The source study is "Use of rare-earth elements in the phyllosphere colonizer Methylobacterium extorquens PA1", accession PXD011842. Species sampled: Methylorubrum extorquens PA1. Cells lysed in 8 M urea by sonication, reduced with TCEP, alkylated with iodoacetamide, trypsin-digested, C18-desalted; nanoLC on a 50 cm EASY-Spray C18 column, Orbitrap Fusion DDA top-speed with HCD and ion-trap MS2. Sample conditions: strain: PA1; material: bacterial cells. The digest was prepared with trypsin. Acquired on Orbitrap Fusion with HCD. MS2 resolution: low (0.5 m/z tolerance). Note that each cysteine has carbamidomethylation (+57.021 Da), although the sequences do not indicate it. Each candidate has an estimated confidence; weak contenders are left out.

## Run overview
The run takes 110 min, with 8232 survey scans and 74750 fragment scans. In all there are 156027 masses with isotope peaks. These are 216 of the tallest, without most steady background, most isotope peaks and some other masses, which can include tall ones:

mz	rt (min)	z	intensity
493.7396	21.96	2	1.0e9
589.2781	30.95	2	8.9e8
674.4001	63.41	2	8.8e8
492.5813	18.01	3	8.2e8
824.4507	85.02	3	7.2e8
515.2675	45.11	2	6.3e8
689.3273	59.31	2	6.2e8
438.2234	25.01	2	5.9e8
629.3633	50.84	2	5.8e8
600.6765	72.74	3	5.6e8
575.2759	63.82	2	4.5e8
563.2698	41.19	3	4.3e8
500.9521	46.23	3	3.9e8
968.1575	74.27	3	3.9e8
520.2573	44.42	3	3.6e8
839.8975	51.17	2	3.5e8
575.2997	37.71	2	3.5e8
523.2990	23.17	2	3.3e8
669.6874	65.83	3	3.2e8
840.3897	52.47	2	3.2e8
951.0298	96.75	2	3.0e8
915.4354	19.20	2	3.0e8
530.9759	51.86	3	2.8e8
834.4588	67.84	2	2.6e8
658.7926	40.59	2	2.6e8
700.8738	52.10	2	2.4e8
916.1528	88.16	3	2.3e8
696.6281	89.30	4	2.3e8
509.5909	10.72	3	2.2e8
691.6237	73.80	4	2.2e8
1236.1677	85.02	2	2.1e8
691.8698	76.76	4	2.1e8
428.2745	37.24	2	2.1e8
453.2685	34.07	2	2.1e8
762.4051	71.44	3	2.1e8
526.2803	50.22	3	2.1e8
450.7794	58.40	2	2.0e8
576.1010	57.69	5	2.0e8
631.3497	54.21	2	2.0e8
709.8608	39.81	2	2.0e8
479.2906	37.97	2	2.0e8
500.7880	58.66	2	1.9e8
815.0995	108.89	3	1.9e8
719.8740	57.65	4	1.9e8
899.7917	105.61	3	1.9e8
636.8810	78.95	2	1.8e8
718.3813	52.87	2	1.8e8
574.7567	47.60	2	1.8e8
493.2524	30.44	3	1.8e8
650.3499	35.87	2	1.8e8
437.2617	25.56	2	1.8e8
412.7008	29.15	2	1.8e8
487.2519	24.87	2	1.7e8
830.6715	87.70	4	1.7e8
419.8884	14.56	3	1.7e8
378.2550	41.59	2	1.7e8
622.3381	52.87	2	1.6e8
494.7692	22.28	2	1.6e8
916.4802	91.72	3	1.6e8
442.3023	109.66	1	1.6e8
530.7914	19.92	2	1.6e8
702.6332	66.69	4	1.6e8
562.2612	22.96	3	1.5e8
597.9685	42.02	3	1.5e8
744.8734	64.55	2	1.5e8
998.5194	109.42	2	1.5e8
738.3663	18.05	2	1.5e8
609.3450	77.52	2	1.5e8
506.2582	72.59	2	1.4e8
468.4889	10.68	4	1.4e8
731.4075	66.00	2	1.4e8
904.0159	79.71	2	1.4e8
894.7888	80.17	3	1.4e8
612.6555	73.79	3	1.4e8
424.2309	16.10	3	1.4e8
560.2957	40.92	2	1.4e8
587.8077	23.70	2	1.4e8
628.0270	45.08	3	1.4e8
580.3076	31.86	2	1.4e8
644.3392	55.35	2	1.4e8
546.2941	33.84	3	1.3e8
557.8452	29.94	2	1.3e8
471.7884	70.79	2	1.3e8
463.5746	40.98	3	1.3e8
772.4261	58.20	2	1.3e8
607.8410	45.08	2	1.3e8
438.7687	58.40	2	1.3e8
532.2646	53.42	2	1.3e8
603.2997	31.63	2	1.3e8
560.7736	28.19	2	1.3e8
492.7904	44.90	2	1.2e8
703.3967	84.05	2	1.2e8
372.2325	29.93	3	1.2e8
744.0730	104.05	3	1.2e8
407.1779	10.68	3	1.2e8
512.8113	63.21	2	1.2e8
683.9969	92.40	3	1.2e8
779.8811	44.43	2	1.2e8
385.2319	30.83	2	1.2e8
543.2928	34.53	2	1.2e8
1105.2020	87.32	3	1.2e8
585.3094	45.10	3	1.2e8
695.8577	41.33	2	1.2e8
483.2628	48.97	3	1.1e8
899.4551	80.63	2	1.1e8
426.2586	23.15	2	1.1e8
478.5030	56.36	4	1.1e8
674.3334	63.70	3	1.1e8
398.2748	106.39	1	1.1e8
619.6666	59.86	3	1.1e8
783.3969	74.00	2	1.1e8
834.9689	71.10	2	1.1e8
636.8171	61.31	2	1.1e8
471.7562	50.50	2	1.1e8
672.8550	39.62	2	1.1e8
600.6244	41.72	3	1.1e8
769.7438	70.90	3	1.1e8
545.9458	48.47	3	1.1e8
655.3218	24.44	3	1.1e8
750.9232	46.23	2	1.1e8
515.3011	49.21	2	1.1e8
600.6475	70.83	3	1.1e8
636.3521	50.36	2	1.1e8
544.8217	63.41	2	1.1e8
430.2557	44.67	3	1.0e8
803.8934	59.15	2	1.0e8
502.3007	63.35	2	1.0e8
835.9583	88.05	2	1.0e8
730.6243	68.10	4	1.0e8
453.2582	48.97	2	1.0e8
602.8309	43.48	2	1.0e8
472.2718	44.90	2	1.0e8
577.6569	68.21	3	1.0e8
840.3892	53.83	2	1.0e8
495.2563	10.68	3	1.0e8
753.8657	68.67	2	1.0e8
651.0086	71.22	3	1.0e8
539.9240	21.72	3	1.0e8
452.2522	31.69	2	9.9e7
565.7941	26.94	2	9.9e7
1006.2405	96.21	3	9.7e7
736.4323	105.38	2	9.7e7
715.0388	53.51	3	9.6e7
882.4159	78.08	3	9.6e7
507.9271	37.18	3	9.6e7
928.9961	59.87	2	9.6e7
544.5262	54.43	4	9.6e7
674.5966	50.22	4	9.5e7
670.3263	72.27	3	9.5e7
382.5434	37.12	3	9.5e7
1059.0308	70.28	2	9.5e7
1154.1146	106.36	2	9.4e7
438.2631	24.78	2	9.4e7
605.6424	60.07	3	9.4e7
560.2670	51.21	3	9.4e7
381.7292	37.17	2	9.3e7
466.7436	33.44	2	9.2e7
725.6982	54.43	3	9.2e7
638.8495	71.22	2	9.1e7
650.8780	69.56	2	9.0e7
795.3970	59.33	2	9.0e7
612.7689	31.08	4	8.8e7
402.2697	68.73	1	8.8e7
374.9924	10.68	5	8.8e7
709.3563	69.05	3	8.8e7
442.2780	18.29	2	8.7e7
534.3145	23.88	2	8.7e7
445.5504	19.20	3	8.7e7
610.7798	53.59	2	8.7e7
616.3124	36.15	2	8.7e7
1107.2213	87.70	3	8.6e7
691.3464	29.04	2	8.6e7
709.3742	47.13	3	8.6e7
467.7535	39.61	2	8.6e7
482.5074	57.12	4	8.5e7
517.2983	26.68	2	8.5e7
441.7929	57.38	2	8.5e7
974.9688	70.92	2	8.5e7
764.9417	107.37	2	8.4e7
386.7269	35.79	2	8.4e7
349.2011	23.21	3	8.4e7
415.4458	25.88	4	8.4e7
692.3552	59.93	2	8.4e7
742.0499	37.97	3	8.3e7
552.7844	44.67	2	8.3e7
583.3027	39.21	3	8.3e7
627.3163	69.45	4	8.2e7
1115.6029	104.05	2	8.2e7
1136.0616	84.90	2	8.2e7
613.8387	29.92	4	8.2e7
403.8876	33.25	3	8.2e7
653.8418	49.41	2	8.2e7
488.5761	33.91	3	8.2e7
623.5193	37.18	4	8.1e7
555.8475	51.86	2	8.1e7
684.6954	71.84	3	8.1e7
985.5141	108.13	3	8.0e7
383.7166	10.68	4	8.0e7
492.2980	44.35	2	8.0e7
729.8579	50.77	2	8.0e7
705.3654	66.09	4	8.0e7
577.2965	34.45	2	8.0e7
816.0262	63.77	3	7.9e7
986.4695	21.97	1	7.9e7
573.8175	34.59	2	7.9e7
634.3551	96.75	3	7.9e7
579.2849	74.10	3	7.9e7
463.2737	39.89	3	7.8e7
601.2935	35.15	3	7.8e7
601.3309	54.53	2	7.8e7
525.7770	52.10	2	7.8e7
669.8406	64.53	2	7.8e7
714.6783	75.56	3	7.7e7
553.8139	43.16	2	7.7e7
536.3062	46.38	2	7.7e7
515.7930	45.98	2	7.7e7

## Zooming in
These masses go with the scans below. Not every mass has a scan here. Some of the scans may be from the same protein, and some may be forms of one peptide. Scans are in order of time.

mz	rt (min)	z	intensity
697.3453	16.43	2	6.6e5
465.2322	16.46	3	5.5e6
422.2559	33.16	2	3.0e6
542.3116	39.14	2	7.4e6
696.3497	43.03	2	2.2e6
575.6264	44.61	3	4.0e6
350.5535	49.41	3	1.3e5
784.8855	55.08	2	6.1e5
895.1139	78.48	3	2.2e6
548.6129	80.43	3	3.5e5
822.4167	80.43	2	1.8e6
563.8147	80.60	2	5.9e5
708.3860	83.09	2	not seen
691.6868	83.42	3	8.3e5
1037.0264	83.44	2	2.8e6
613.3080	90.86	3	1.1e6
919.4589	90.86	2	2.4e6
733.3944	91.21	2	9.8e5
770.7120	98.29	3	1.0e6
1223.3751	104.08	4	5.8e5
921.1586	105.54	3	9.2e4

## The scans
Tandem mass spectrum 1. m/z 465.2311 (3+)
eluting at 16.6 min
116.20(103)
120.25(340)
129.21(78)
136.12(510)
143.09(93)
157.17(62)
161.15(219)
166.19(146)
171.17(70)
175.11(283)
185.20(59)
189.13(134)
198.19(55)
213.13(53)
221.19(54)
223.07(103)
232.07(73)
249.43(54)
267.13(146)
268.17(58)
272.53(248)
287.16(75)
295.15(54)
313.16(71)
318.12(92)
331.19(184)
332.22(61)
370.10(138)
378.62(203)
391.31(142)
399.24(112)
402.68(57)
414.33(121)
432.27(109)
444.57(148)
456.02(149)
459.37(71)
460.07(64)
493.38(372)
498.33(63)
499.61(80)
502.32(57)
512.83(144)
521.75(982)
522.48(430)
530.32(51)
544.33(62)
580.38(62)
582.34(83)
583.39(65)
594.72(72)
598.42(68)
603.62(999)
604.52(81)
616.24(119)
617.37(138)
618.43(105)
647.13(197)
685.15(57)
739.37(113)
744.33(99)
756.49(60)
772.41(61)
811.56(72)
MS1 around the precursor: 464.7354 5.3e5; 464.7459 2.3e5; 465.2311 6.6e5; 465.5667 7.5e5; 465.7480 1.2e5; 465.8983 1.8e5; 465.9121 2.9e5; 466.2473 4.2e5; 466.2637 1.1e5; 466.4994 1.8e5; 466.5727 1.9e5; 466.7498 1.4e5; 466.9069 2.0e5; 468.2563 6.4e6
Peak identities: 603.62: y11^2+ | 521.75: y10^2+ | 136.12: imm Y | 493.38: y9^2+ | 175.11: y1 | 161.15: a2 | 378.62: y6^2+ | 647.13: y12^2+ | 331.19: y2 | 166.19: y2^2+ | 189.13: b2 | 414.33: y7^2+ | 313.16: y2-H2O | 544.33: y4 | 756.49: y6
Hits: {"TSYGGTAPDNVRR": "99%"}
Protein: Argininosuccinate lyase (argH, A9W714, Methylorubrum extorquens)

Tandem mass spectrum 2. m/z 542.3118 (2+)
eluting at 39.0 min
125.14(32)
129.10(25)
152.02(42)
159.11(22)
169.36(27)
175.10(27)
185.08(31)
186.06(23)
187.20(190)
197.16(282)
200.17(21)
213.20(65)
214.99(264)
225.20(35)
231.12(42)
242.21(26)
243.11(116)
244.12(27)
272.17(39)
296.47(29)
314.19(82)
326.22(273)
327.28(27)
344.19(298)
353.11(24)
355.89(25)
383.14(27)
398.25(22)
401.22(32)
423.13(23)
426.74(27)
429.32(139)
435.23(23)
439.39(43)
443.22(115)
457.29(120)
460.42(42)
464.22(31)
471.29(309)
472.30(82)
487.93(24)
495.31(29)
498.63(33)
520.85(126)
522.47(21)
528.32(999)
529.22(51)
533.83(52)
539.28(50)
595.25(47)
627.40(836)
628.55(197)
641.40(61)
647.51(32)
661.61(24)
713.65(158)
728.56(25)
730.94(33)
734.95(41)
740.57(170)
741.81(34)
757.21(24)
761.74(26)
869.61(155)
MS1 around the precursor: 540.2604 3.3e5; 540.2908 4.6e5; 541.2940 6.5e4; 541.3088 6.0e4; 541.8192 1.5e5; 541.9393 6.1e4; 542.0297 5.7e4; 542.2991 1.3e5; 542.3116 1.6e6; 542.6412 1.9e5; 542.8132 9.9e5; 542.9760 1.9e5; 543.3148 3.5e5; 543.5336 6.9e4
Peak identities: 528.32: y6 | 627.40: y7 | 471.29: y5 | 344.19: b3 | 197.16: b2-H2O | 326.22: b3-H2O | 628.55: y7 isotope | 187.20: a2 | 740.57: y8 | 869.61: y9 | 429.32: a4 | 457.29: b4 | 472.30: y5 isotope | 314.19: y7^2+ | 529.22: y6 isotope | 175.10: y1 | 435.23: y9^2+
Hits: {"LTEIVGPAAGR": "99%"}
Protein: Argininosuccinate lyase (argH, A9W714, Methylorubrum extorquens)

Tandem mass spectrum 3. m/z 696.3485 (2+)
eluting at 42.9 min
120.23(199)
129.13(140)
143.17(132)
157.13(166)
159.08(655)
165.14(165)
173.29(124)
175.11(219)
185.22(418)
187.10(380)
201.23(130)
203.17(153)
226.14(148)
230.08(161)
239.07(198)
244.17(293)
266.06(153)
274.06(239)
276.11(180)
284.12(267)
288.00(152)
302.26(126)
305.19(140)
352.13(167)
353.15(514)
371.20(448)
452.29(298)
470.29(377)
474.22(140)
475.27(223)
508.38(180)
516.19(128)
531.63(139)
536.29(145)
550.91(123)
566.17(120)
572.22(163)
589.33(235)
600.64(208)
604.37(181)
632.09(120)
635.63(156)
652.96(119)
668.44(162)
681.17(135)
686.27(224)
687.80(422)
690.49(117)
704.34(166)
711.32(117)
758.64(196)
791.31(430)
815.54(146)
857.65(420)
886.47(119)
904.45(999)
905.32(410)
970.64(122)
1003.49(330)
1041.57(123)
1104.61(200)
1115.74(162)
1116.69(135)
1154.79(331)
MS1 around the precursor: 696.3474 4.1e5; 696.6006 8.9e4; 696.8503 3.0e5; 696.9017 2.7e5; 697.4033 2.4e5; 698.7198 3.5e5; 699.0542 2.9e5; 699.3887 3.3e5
Peak identities: 904.45: y8 | 159.08: a2 | 353.15: y6^2+ | 371.20: b4-H2O | 791.31: y7 | 687.80: p-H2O^2+ | 905.32: y8 isotope | 187.10: b2 | 470.29: b5-H2O | 1003.49: y9 | 244.17: y2 | 589.33: y5 | 686.27: y6-H2O | 1104.61: y10 | 704.34: y6 | 572.22: y5-NH3 | 226.14: y2-H2O | 474.22: y4 | 129.13: y1-H2O | 652.96: y12^2+
Hits: {"SVTTVLSDDTEPK": "99%"}
Protein: Binding-protein-dependent transport systems inner membrane component (Mchl_0379, B7KZ43, Methylorubrum extorquens)

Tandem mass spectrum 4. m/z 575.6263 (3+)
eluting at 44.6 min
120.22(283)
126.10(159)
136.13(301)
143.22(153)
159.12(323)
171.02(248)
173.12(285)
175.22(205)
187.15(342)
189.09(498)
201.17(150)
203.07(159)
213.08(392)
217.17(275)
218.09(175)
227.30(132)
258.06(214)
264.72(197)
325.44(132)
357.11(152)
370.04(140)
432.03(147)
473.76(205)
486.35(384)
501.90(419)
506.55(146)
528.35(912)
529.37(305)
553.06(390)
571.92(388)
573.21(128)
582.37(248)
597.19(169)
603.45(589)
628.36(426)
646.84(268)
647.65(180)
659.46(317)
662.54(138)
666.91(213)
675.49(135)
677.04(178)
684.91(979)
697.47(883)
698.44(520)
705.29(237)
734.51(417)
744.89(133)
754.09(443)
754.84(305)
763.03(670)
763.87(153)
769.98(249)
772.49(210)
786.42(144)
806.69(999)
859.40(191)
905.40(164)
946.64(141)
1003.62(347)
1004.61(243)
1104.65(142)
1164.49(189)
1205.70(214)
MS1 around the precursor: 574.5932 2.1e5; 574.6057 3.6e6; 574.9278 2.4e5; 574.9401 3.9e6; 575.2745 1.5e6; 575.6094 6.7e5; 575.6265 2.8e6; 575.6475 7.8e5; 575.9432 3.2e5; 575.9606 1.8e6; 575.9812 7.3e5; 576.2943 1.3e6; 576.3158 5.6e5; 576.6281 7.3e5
Peak identities: 806.69: y15^2+ | 528.35: y4 | 763.03: y14^2+ | 603.45: y11^2+ | 553.06: y10^2+ | 1003.62: y9 | 659.46: y5 | 529.37: y4 isotope | 173.12: a2 | 120.22: imm F | 1004.61: y9 isotope | 1205.70: y11 | 772.49: y6 | 175.22: y1 | 473.76: y8^2+ | 264.72: y4^2+ | 859.40: y7 | 677.04: y12^2+ | 201.17: b2 | 1104.65: y10 | 946.64: y8
Hits: {"LSDGFTTGSSIMPQKR": "99%"}
Protein: Argininosuccinate lyase (argH, A9W714, Methylorubrum extorquens)

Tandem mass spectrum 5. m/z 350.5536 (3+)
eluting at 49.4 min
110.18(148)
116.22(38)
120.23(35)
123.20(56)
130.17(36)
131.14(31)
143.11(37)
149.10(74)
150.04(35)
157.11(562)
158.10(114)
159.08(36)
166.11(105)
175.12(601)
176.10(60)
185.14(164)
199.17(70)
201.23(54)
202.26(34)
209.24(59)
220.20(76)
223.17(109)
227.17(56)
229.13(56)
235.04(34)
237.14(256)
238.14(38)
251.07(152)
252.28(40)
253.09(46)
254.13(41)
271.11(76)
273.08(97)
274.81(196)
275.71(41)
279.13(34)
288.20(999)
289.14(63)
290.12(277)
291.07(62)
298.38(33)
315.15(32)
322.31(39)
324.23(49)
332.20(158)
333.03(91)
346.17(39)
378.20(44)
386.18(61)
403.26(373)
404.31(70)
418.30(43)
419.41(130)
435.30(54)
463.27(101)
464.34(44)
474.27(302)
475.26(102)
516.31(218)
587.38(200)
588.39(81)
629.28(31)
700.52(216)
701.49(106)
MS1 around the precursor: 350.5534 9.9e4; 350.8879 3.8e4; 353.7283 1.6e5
Peak identities: 288.20: b5^2+ | 175.12: y1 | 157.11: y1-H2O | 403.26: y3 | 474.27: y4 | 290.12: y2 | 700.52: y6 | 587.38: y5 | 185.14: a2 | 332.20: b3-H2O | 110.18: imm H | 419.41: y7^2+ | 223.17: b4-H2O^2+ | 701.49: y6 isotope | 475.26: y4 isotope | 463.27: b4 | 273.08: y2-NH3 | 588.39: y5 isotope | 404.31: y3 isotope | 386.18: y3-NH3 | 324.23: b6^2+ | 322.31: a3
Hits: {"LVHLLALDR": "99%"}
Protein: CheW-like domain-containing protein (TK0001_2947, A0A2N9AQG9, Methylorubrum extorquens)

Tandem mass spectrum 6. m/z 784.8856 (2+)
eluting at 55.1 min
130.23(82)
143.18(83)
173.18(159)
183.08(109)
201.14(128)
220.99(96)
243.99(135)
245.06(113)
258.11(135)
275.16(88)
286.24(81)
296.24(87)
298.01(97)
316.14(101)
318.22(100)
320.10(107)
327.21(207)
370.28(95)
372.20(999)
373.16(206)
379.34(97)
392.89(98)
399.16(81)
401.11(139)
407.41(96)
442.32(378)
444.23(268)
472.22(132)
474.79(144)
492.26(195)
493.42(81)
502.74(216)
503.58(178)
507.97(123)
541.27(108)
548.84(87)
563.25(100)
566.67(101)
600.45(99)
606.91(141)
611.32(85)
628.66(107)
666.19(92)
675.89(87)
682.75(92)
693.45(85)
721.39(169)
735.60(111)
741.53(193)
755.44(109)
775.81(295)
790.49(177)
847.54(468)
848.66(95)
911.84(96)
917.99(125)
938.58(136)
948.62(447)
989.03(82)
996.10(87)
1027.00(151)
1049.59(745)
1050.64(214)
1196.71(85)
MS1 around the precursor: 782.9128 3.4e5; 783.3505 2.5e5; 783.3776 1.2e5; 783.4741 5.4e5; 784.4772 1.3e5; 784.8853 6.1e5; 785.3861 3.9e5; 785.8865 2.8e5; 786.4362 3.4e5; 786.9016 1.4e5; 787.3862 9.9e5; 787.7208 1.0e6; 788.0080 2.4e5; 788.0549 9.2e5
Compared with scan 4, this peptide measures about 156.10 Da lighter. The peaks in common include scan 4's b2. Moved by the same mass, divided by the ion's charge: scan 4's y4 to 372.20 (y3 here), y8 to 790.49 (y7 here), y9 to 847.54 (y8 here), y10 to 948.62 (y9 here), y10^2+ to 474.79 (y9^2+ here).
Peak identities: 372.20: y3 | 1049.59: y10 | 847.54: y8 | 948.62: y9 | 775.81: p-H2O^2+ | 1050.64: y10 isotope | 492.26: a5 | 790.49: y7 | 173.18: a2 | 474.79: y9^2+ | 201.14: b2 | 183.08: b2-H2O | 316.14: b3 | 848.66: y8 isotope | 275.16: y2 | 1196.71: y11 | 130.23: y1-NH3
Hits: {"LSDGFTTGSSIMPQK": "99%"}
Protein: Argininosuccinate lyase (argH, A9W714, Methylorubrum extorquens)

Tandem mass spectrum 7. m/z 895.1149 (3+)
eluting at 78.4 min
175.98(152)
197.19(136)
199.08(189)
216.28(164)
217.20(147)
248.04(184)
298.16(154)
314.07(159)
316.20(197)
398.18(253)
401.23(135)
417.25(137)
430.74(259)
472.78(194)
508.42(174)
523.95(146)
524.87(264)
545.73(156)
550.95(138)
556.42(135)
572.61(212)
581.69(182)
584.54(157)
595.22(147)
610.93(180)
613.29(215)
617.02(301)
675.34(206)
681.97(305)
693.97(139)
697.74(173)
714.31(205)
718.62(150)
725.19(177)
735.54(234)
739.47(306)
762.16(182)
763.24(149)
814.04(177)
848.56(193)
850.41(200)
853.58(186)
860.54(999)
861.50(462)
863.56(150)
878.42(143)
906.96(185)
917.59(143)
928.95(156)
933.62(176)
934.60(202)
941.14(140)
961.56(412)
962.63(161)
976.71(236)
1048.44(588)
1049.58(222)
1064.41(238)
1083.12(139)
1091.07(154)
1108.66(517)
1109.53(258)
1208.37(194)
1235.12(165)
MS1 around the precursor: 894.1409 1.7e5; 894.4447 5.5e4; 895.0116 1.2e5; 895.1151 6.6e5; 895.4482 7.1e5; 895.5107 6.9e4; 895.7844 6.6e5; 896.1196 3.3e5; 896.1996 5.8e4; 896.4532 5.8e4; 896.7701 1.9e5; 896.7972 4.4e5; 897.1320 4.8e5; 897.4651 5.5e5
Peak identities: 860.54: y8 | 1048.44: b9 | 1108.66: y10 | 961.56: y9 | 617.02: b11^2+ | 524.87: b9^2+ | 1109.53: y10 isotope | 1049.58: b9 isotope | 248.04: y2 | 581.69: b10^2+ | 933.62: b8 | 508.42: b4 | 962.63: y9 isotope
Hits: {"WAIHPSQIDLANEVFTPSEAEVTK isolated at M+1": "90%"}
Protein: CoA ester lyase (mclA, P71503, Methylorubrum extorquens)

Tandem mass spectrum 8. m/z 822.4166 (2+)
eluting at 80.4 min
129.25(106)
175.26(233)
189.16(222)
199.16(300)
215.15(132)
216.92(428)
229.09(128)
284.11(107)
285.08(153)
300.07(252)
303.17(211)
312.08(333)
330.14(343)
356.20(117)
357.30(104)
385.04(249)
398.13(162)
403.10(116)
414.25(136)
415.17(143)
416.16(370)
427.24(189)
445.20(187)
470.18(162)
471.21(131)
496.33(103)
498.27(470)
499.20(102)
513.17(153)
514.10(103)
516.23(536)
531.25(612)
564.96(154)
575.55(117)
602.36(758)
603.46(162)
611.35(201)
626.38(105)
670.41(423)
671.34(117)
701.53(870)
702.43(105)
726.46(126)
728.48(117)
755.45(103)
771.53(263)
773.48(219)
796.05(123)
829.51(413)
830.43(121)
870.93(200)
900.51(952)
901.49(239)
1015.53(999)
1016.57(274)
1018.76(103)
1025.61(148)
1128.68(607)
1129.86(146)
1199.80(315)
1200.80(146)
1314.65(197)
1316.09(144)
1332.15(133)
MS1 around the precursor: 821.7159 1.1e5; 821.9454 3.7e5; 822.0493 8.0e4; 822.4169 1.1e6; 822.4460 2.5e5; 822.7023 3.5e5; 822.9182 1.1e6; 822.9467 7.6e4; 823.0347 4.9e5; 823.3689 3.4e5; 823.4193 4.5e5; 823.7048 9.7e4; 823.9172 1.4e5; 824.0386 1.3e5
Peak identities: 1015.53: y9 | 900.51: y8 | 701.53: y6 | 602.36: y5 | 531.25: y4 | 1128.68: y10 | 516.23: b5 | 498.27: b5-H2O | 216.92: b2 | 829.51: y7 | 416.16: y3 | 330.14: b3 | 312.08: b3-H2O | 1199.80: y11 | 199.16: b2-H2O | 1016.57: y9 isotope | 901.49: y8 isotope | 175.26: y1 | 189.16: a2 | 303.17: y2 | 611.35: b6-H2O | 1314.65: y12 | 427.24: b4-H2O | 445.20: b4 | 603.46: y5 isotope | 564.96: y10^2+ | 285.08: y2-H2O | 1129.86: y10 isotope | 1200.80: y11 isotope | 415.17: y7^2+ | 830.43: y7 isotope | 702.43: y6 isotope | 499.20: b5-H2O isotope
Hits: {"DTLDALDAQVADLQR": "99%"}
Protein: Argininosuccinate lyase (argH, A9W714, Methylorubrum extorquens)

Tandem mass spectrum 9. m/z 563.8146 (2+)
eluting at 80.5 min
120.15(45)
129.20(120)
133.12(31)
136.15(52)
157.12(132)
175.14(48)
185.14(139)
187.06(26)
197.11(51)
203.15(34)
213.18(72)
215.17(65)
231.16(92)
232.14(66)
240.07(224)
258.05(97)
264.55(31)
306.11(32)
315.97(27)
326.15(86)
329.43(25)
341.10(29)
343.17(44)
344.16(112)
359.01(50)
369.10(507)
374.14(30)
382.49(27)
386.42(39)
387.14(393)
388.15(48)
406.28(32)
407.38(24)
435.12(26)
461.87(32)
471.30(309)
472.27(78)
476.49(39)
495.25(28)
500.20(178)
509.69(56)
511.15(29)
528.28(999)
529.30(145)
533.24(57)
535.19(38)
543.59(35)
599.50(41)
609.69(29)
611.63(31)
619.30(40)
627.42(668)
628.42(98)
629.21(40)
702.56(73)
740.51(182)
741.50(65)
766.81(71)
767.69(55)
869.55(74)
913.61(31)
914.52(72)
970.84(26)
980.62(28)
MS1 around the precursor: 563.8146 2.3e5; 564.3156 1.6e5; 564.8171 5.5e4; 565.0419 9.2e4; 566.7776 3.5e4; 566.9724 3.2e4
Relative to scan 2, this peptide measures about 43.01 Da heavier. The peaks in common include scan 2's y1, y5, y6, y7, y8 and y9. Shifted by that mass: scan 2's b3 to 387.14, b4 to 500.20.
Peak identities: 528.28: y6 | 627.42: y7 | 369.10: b3-H2O | 387.14: b3 | 471.30: y5 | 240.07: b2-H2O | 740.51: y8 | 500.20: b4 | 529.30: y6 isotope | 157.12: b1 | 129.20: a1 | 628.42: y7 isotope | 258.05: b2 | 869.55: y9 | 215.17: y2-NH3 | 741.50: y8 isotope | 388.15: b3 isotope | 175.14: y1 | 599.50: b5 | 374.14: y4
Hits: {"(carb)-LTEIVGPAAGR": "90%"}
Protein: Argininosuccinate lyase (argH, A9W714, Methylorubrum extorquens)

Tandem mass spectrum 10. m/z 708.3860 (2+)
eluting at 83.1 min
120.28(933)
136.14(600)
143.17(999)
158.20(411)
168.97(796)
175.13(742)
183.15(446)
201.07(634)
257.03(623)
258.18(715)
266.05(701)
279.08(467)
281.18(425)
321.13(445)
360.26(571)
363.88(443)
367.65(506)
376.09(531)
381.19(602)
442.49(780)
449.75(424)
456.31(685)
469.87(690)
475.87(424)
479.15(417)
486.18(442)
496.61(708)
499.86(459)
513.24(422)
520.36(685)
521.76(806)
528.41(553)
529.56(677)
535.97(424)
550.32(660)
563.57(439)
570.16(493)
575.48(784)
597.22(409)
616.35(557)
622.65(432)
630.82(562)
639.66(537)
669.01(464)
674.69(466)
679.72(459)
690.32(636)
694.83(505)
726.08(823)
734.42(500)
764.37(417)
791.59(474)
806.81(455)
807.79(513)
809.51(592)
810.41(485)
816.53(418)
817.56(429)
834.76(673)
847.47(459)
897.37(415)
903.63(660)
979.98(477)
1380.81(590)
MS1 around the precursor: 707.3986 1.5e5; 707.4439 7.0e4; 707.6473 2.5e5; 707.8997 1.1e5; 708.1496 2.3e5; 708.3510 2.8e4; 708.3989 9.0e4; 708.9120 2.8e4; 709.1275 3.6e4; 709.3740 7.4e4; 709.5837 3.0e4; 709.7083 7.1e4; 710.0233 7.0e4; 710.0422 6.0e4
Peak identities: no assignments
Hits: not identified

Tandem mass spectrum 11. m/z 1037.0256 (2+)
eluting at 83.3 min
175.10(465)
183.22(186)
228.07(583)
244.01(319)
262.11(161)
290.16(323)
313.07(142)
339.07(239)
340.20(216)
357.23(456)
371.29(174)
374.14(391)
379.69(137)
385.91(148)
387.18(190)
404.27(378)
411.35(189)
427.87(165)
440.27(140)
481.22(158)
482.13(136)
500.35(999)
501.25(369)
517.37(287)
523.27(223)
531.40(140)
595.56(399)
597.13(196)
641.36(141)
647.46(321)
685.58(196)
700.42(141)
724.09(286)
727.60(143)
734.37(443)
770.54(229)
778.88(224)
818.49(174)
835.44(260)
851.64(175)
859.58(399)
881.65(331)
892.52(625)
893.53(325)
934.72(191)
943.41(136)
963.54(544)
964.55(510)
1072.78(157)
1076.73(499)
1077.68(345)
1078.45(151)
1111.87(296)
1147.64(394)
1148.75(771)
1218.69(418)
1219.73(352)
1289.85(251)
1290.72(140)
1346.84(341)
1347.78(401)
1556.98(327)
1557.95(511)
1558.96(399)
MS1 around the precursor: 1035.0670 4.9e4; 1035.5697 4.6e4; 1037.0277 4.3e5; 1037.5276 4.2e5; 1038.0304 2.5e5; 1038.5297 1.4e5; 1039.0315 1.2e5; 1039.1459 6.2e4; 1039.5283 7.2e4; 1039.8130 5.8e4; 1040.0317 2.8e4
Peak identities: 500.35: y4 | 892.52: y8 | 228.07: b2 | 963.54: y9 | 1076.73: y10 | 175.10: y1 | 357.23: b3 | 734.37: y6 | 1218.69: y12 | 1147.64: y11 | 501.25: y4 isotope | 1219.73: y12 isotope | 1077.68: y10 isotope | 1346.84: y14 | 1556.98: y16 | 893.53: y8 isotope | 290.16: y2 | 647.46: y5 | 517.37: b4 | 835.44: y7 | 1289.85: y13 | 339.07: b3-H2O | 778.88: y16^2+ | 597.13: b5-NH3 | 818.49: y7-NH3 | 1290.72: y13 isotope
Hits: {"LNECPLGAAALAGTSFPIDR": "99%"}
Protein: Argininosuccinate lyase (argH, A9W714, Methylorubrum extorquens)

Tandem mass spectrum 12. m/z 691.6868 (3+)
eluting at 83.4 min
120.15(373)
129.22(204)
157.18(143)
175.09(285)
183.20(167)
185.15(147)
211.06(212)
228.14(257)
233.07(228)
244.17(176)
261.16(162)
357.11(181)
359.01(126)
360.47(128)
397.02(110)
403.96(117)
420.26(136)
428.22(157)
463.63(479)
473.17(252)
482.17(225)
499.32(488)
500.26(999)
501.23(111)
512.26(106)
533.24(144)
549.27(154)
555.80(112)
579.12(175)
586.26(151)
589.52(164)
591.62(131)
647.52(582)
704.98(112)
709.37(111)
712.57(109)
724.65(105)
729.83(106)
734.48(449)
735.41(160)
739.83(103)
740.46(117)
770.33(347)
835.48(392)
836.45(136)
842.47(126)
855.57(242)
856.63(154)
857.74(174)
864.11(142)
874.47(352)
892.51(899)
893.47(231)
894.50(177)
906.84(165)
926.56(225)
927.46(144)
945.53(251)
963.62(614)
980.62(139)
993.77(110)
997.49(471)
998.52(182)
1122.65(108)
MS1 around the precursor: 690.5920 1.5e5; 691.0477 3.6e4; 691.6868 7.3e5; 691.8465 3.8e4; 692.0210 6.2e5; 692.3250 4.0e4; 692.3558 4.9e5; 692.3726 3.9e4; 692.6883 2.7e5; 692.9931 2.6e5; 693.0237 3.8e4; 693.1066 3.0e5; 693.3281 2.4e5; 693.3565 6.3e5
The same neutral mass as scan 11, in a different charge state and at about the same time. Recurring here: scan 11's b3, y1, y4, y5, y6, y7, y8 and y9.
Peak identities: 500.26: y4 | 892.51: y8 | 963.62: y9 | 647.52: y5 | 499.32: b10^2+ | 997.49: b10 | 734.48: y6 | 835.48: y7 | 120.15: imm F | 175.09: y1 | 228.14: b2 | 945.53: y9-H2O | 855.57: b8 | 893.47: y8 isotope | 926.56: b9 | 998.52: b10 isotope | 357.11: b3 | 735.41: y6 isotope | 856.63: b8 isotope | 927.46: b9 isotope | 157.18: y1-H2O | 980.62: y19^2+ | 836.45: y7 isotope | 591.62: b12^2+ | 704.98: b15-H2O^2+ | 555.80: b11^2+ | 501.23: y4 isotope | 709.37: b6-H2O
Hits: {"LNECPLGAAALAGTSFPIDR": "99%"}
Protein: Argininosuccinate lyase (argH, A9W714, Methylorubrum extorquens)

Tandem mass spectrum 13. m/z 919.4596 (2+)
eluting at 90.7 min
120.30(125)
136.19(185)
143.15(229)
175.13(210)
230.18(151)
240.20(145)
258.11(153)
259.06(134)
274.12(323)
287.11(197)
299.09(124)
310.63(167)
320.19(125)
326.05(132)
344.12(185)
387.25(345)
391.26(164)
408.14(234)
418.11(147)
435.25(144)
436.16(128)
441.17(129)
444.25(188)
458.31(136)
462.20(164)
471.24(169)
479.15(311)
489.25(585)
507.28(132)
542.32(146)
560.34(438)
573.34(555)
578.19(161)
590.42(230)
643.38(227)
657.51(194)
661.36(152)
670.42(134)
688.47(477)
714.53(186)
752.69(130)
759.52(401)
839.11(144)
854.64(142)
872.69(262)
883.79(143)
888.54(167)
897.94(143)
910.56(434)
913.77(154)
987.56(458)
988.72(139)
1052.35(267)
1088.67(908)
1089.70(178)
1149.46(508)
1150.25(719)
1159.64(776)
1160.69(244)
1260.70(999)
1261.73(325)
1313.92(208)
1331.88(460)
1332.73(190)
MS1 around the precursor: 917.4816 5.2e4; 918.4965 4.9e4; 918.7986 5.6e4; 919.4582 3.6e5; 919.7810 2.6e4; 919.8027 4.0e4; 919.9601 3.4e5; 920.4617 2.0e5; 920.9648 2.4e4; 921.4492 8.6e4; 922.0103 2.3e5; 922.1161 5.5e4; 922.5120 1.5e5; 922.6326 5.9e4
Peak identities: 1260.70: y11 | 1088.67: y9 | 1159.64: y10 | 489.25: b6-H2O | 573.34: y4 | 688.47: y5 | 1331.88: y12 | 987.56: y8 | 560.34: b7-H2O | 910.56: p-H2O^2+ | 759.52: y6 | 387.25: y3 | 1261.73: y11 isotope | 274.12: y2 | 872.69: y7 | 1160.69: y10 isotope | 143.15: b2 | 175.13: y1 | 287.11: b4 | 1332.73: y12 isotope | 344.12: b5 | 136.19: imm Y | 1089.70: y9 isotope | 578.19: b7 | 661.36: b8-H2O | 988.72: y8 isotope | 670.42: y5-H2O | 507.28: b6 | 326.05: b5-H2O
Hits: {"AAGSGYATATDLADWLVR": "99%"}
Protein: Argininosuccinate lyase (argH, A9W714, Methylorubrum extorquens)

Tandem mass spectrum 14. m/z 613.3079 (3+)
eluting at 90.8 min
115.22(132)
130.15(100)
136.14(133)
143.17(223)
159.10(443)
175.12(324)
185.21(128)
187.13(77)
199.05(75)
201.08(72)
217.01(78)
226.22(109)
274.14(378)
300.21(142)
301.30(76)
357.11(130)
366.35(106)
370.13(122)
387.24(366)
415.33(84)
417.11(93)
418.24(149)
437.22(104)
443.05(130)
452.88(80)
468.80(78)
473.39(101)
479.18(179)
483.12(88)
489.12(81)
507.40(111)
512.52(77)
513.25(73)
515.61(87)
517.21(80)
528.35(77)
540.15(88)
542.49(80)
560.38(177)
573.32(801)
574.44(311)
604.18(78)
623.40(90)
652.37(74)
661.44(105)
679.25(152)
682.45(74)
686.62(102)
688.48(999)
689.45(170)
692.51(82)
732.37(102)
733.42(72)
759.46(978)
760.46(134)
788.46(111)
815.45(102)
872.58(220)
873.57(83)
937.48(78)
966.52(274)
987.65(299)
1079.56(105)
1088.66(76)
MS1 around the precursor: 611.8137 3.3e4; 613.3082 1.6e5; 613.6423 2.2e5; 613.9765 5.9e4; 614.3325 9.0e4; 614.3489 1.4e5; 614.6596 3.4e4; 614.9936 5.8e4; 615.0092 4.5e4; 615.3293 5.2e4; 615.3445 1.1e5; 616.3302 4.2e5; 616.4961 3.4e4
The same neutral mass as scan 13, at another charge and at about the same time. Recurring here: scan 13's y2, y3, y4, y5, y6, y7, y8 and y9.
Peak identities: 688.48: y5 | 759.46: y6 | 573.32: y4 | 159.10: imm W | 274.14: y2 | 387.24: y3 | 175.12: y1 | 574.44: y4 isotope | 987.65: y8 | 966.52: b11 | 143.17: b2 | 872.58: y7 | 560.38: b7-H2O | 689.45: y5 isotope | 679.25: b8 | 760.46: y6 isotope | 136.14: imm Y | 115.22: a2 | 507.40: b6 | 1079.56: b12 | 732.37: b9-H2O | 540.15: b12^2+ | 873.57: y7 isotope | 1088.66: y9
Hits: {"AAGSGYATATDLADWLVR": "99%"}
Protein: Argininosuccinate lyase (argH, A9W714, Methylorubrum extorquens)

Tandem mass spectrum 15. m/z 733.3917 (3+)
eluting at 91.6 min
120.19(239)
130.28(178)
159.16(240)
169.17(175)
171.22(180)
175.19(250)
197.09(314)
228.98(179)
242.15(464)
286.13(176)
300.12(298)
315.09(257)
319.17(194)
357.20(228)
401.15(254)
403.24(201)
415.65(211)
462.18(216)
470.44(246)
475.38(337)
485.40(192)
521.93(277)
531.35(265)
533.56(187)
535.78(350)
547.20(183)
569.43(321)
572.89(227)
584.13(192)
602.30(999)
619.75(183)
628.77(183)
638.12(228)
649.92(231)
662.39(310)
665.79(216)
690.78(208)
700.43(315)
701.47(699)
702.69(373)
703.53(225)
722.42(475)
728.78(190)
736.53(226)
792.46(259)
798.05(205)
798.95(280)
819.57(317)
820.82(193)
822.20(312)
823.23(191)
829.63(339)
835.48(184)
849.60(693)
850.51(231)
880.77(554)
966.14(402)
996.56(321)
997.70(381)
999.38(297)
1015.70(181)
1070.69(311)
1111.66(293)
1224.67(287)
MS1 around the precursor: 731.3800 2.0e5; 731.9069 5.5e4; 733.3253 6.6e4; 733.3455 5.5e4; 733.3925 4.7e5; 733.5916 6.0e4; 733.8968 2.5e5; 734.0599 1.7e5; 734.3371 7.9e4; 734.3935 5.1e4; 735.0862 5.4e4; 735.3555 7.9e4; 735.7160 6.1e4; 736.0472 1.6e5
Relative to scan 8, this peptide measures about 554.33 Da heavier. Recurring here: scan 8's y1, y4, y5, y6, y7 and y9. Shifted by that mass: scan 8's b4 to 999.38 (b8 here), b5 to 1070.69 (b9 here).
Peak identities: 602.30: y5 | 701.47: y6 | 535.78: b9^2+ | 829.63: y7 | 822.20: y15^2+ | 1070.69: b9 | 300.12: b2 | 999.38: b8 | 798.95: b14^2+ | 531.35: y4 | 175.19: y1 | 159.16: imm W | 649.92: b11^2+ | 1015.70: y9 | 286.13: y2-NH3
Hits: {"LWVRDTLDALDAQVADLQR": "99%"}
Protein: Argininosuccinate lyase (argH, A9W714, Methylorubrum extorquens)

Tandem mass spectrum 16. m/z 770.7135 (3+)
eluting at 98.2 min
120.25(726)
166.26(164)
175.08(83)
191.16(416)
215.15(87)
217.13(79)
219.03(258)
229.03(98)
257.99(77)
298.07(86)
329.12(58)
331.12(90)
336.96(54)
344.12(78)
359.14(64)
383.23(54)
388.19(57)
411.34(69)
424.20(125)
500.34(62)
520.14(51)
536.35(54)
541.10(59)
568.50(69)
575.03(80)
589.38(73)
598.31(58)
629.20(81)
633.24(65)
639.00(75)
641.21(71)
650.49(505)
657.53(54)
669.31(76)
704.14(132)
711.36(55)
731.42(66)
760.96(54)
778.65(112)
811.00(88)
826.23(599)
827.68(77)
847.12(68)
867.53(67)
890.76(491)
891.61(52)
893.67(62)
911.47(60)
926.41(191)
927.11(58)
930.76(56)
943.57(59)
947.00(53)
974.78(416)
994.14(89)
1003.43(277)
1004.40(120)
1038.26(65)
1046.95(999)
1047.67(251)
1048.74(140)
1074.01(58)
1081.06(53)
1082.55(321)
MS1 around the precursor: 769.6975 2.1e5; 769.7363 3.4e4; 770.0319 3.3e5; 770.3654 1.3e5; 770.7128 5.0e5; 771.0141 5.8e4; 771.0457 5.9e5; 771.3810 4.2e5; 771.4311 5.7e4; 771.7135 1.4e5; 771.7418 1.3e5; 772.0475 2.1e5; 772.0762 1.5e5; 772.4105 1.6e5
Peak identities: 1046.95: y19^2+ | 120.25: imm F | 826.23: y14^2+ | 650.49: y5 | 890.76: y15^2+ | 191.16: a2 | 974.78: y17^2+ | 1003.43: y18^2+ | 219.03: b2 | 926.41: y16^2+ | 166.26: y2^2+ | 704.14: y12^2+ | 331.12: y2 | 994.14: y18-H2O^2+ | 175.08: y1 | 629.20: b12-H2O^2+ | 575.03: y10^2+ | 633.24: y5-NH3
Hits: {"FASGPAEIMEEINASIGFDRR": "99%"}
Protein: Argininosuccinate lyase (argH, A9W714, Methylorubrum extorquens)

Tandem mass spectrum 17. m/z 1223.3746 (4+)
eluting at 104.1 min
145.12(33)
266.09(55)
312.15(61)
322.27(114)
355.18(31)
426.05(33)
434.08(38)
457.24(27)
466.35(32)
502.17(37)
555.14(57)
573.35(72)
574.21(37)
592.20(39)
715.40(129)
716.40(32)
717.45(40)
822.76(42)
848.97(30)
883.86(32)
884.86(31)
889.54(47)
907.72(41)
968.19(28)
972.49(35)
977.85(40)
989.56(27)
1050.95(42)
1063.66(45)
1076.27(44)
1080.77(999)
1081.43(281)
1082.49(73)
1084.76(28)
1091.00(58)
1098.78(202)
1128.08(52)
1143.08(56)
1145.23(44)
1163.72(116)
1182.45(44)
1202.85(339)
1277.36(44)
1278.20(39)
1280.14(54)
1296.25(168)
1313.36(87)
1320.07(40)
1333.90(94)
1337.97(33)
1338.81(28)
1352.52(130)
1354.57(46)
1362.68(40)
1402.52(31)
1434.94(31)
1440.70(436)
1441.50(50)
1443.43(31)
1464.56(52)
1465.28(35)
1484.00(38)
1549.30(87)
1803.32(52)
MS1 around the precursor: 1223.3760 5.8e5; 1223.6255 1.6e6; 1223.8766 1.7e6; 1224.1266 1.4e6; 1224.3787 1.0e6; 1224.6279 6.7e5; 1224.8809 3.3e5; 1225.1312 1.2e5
Peak identities: no assignments
Hits: no reliable match

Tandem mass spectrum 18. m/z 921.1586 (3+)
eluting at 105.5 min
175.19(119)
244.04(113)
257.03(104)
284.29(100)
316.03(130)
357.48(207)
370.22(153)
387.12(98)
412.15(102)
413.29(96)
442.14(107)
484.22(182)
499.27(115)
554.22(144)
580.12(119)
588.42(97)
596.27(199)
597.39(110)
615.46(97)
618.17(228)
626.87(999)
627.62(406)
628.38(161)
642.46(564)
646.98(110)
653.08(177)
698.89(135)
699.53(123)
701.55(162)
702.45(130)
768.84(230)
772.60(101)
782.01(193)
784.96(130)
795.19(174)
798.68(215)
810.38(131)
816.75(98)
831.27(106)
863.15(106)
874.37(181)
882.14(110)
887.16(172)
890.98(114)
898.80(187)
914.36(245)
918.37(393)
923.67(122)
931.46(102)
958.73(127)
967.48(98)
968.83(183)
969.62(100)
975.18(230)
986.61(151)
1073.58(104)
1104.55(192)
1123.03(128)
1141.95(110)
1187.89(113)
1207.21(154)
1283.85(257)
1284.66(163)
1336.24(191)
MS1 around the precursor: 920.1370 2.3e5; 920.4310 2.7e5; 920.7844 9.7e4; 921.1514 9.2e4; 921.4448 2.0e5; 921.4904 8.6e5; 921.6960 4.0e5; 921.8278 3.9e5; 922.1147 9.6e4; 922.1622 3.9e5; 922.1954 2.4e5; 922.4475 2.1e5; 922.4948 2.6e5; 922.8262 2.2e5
Peak identities: no assignments
Hits: unknown

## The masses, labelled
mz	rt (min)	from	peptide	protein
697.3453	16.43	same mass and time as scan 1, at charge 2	TSYGGTAPDNVRR	argH
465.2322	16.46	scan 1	TSYGGTAPDNVRR	argH
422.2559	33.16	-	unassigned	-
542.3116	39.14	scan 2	LTEIVGPAAGR	argH
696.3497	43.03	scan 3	SVTTVLSDDTEPK	Binding-protein-dependent transport systems inner membrane component (B7KZ43)
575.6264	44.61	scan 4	LSDGFTTGSSIMPQKR	argH
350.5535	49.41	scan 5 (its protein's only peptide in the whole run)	LVHLLALDR	CheW-like domain-containing protein (A0A2N9AQG9) (rests on one peptide)
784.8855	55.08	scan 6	LSDGFTTGSSIMPQK	argH
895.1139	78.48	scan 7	WAIHPSQIDLANEVFTPSEAEVTK isolated at M+1	mclA
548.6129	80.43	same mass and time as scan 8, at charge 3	DTLDALDAQVADLQR	argH
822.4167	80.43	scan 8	DTLDALDAQVADLQR	argH
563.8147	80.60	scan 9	(carb)-LTEIVGPAAGR	argH
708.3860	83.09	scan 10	unassigned	-
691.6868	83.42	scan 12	LNECPLGAAALAGTSFPIDR	argH
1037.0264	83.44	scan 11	LNECPLGAAALAGTSFPIDR	argH
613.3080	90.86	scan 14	AAGSGYATATDLADWLVR	argH
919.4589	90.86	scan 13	AAGSGYATATDLADWLVR	argH
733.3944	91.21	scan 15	LWVRDTLDALDAQVADLQR	argH
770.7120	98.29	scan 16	FASGPAEIMEEINASIGFDRR	argH
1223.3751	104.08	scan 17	unassigned	-
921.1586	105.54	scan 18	unassigned	-

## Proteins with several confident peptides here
- Scans 1, 2, 4, 6, 8, 9, 11, 12, 13, 14, 15 and 16: 9 peptides of Argininosuccinate lyase (argH, A9W714, Methylorubrum extorquens). These scans cover residues 10-30, 93-103, 120-138, 191-210, 270-285, 360-377 and 437-449 of its 463 residues.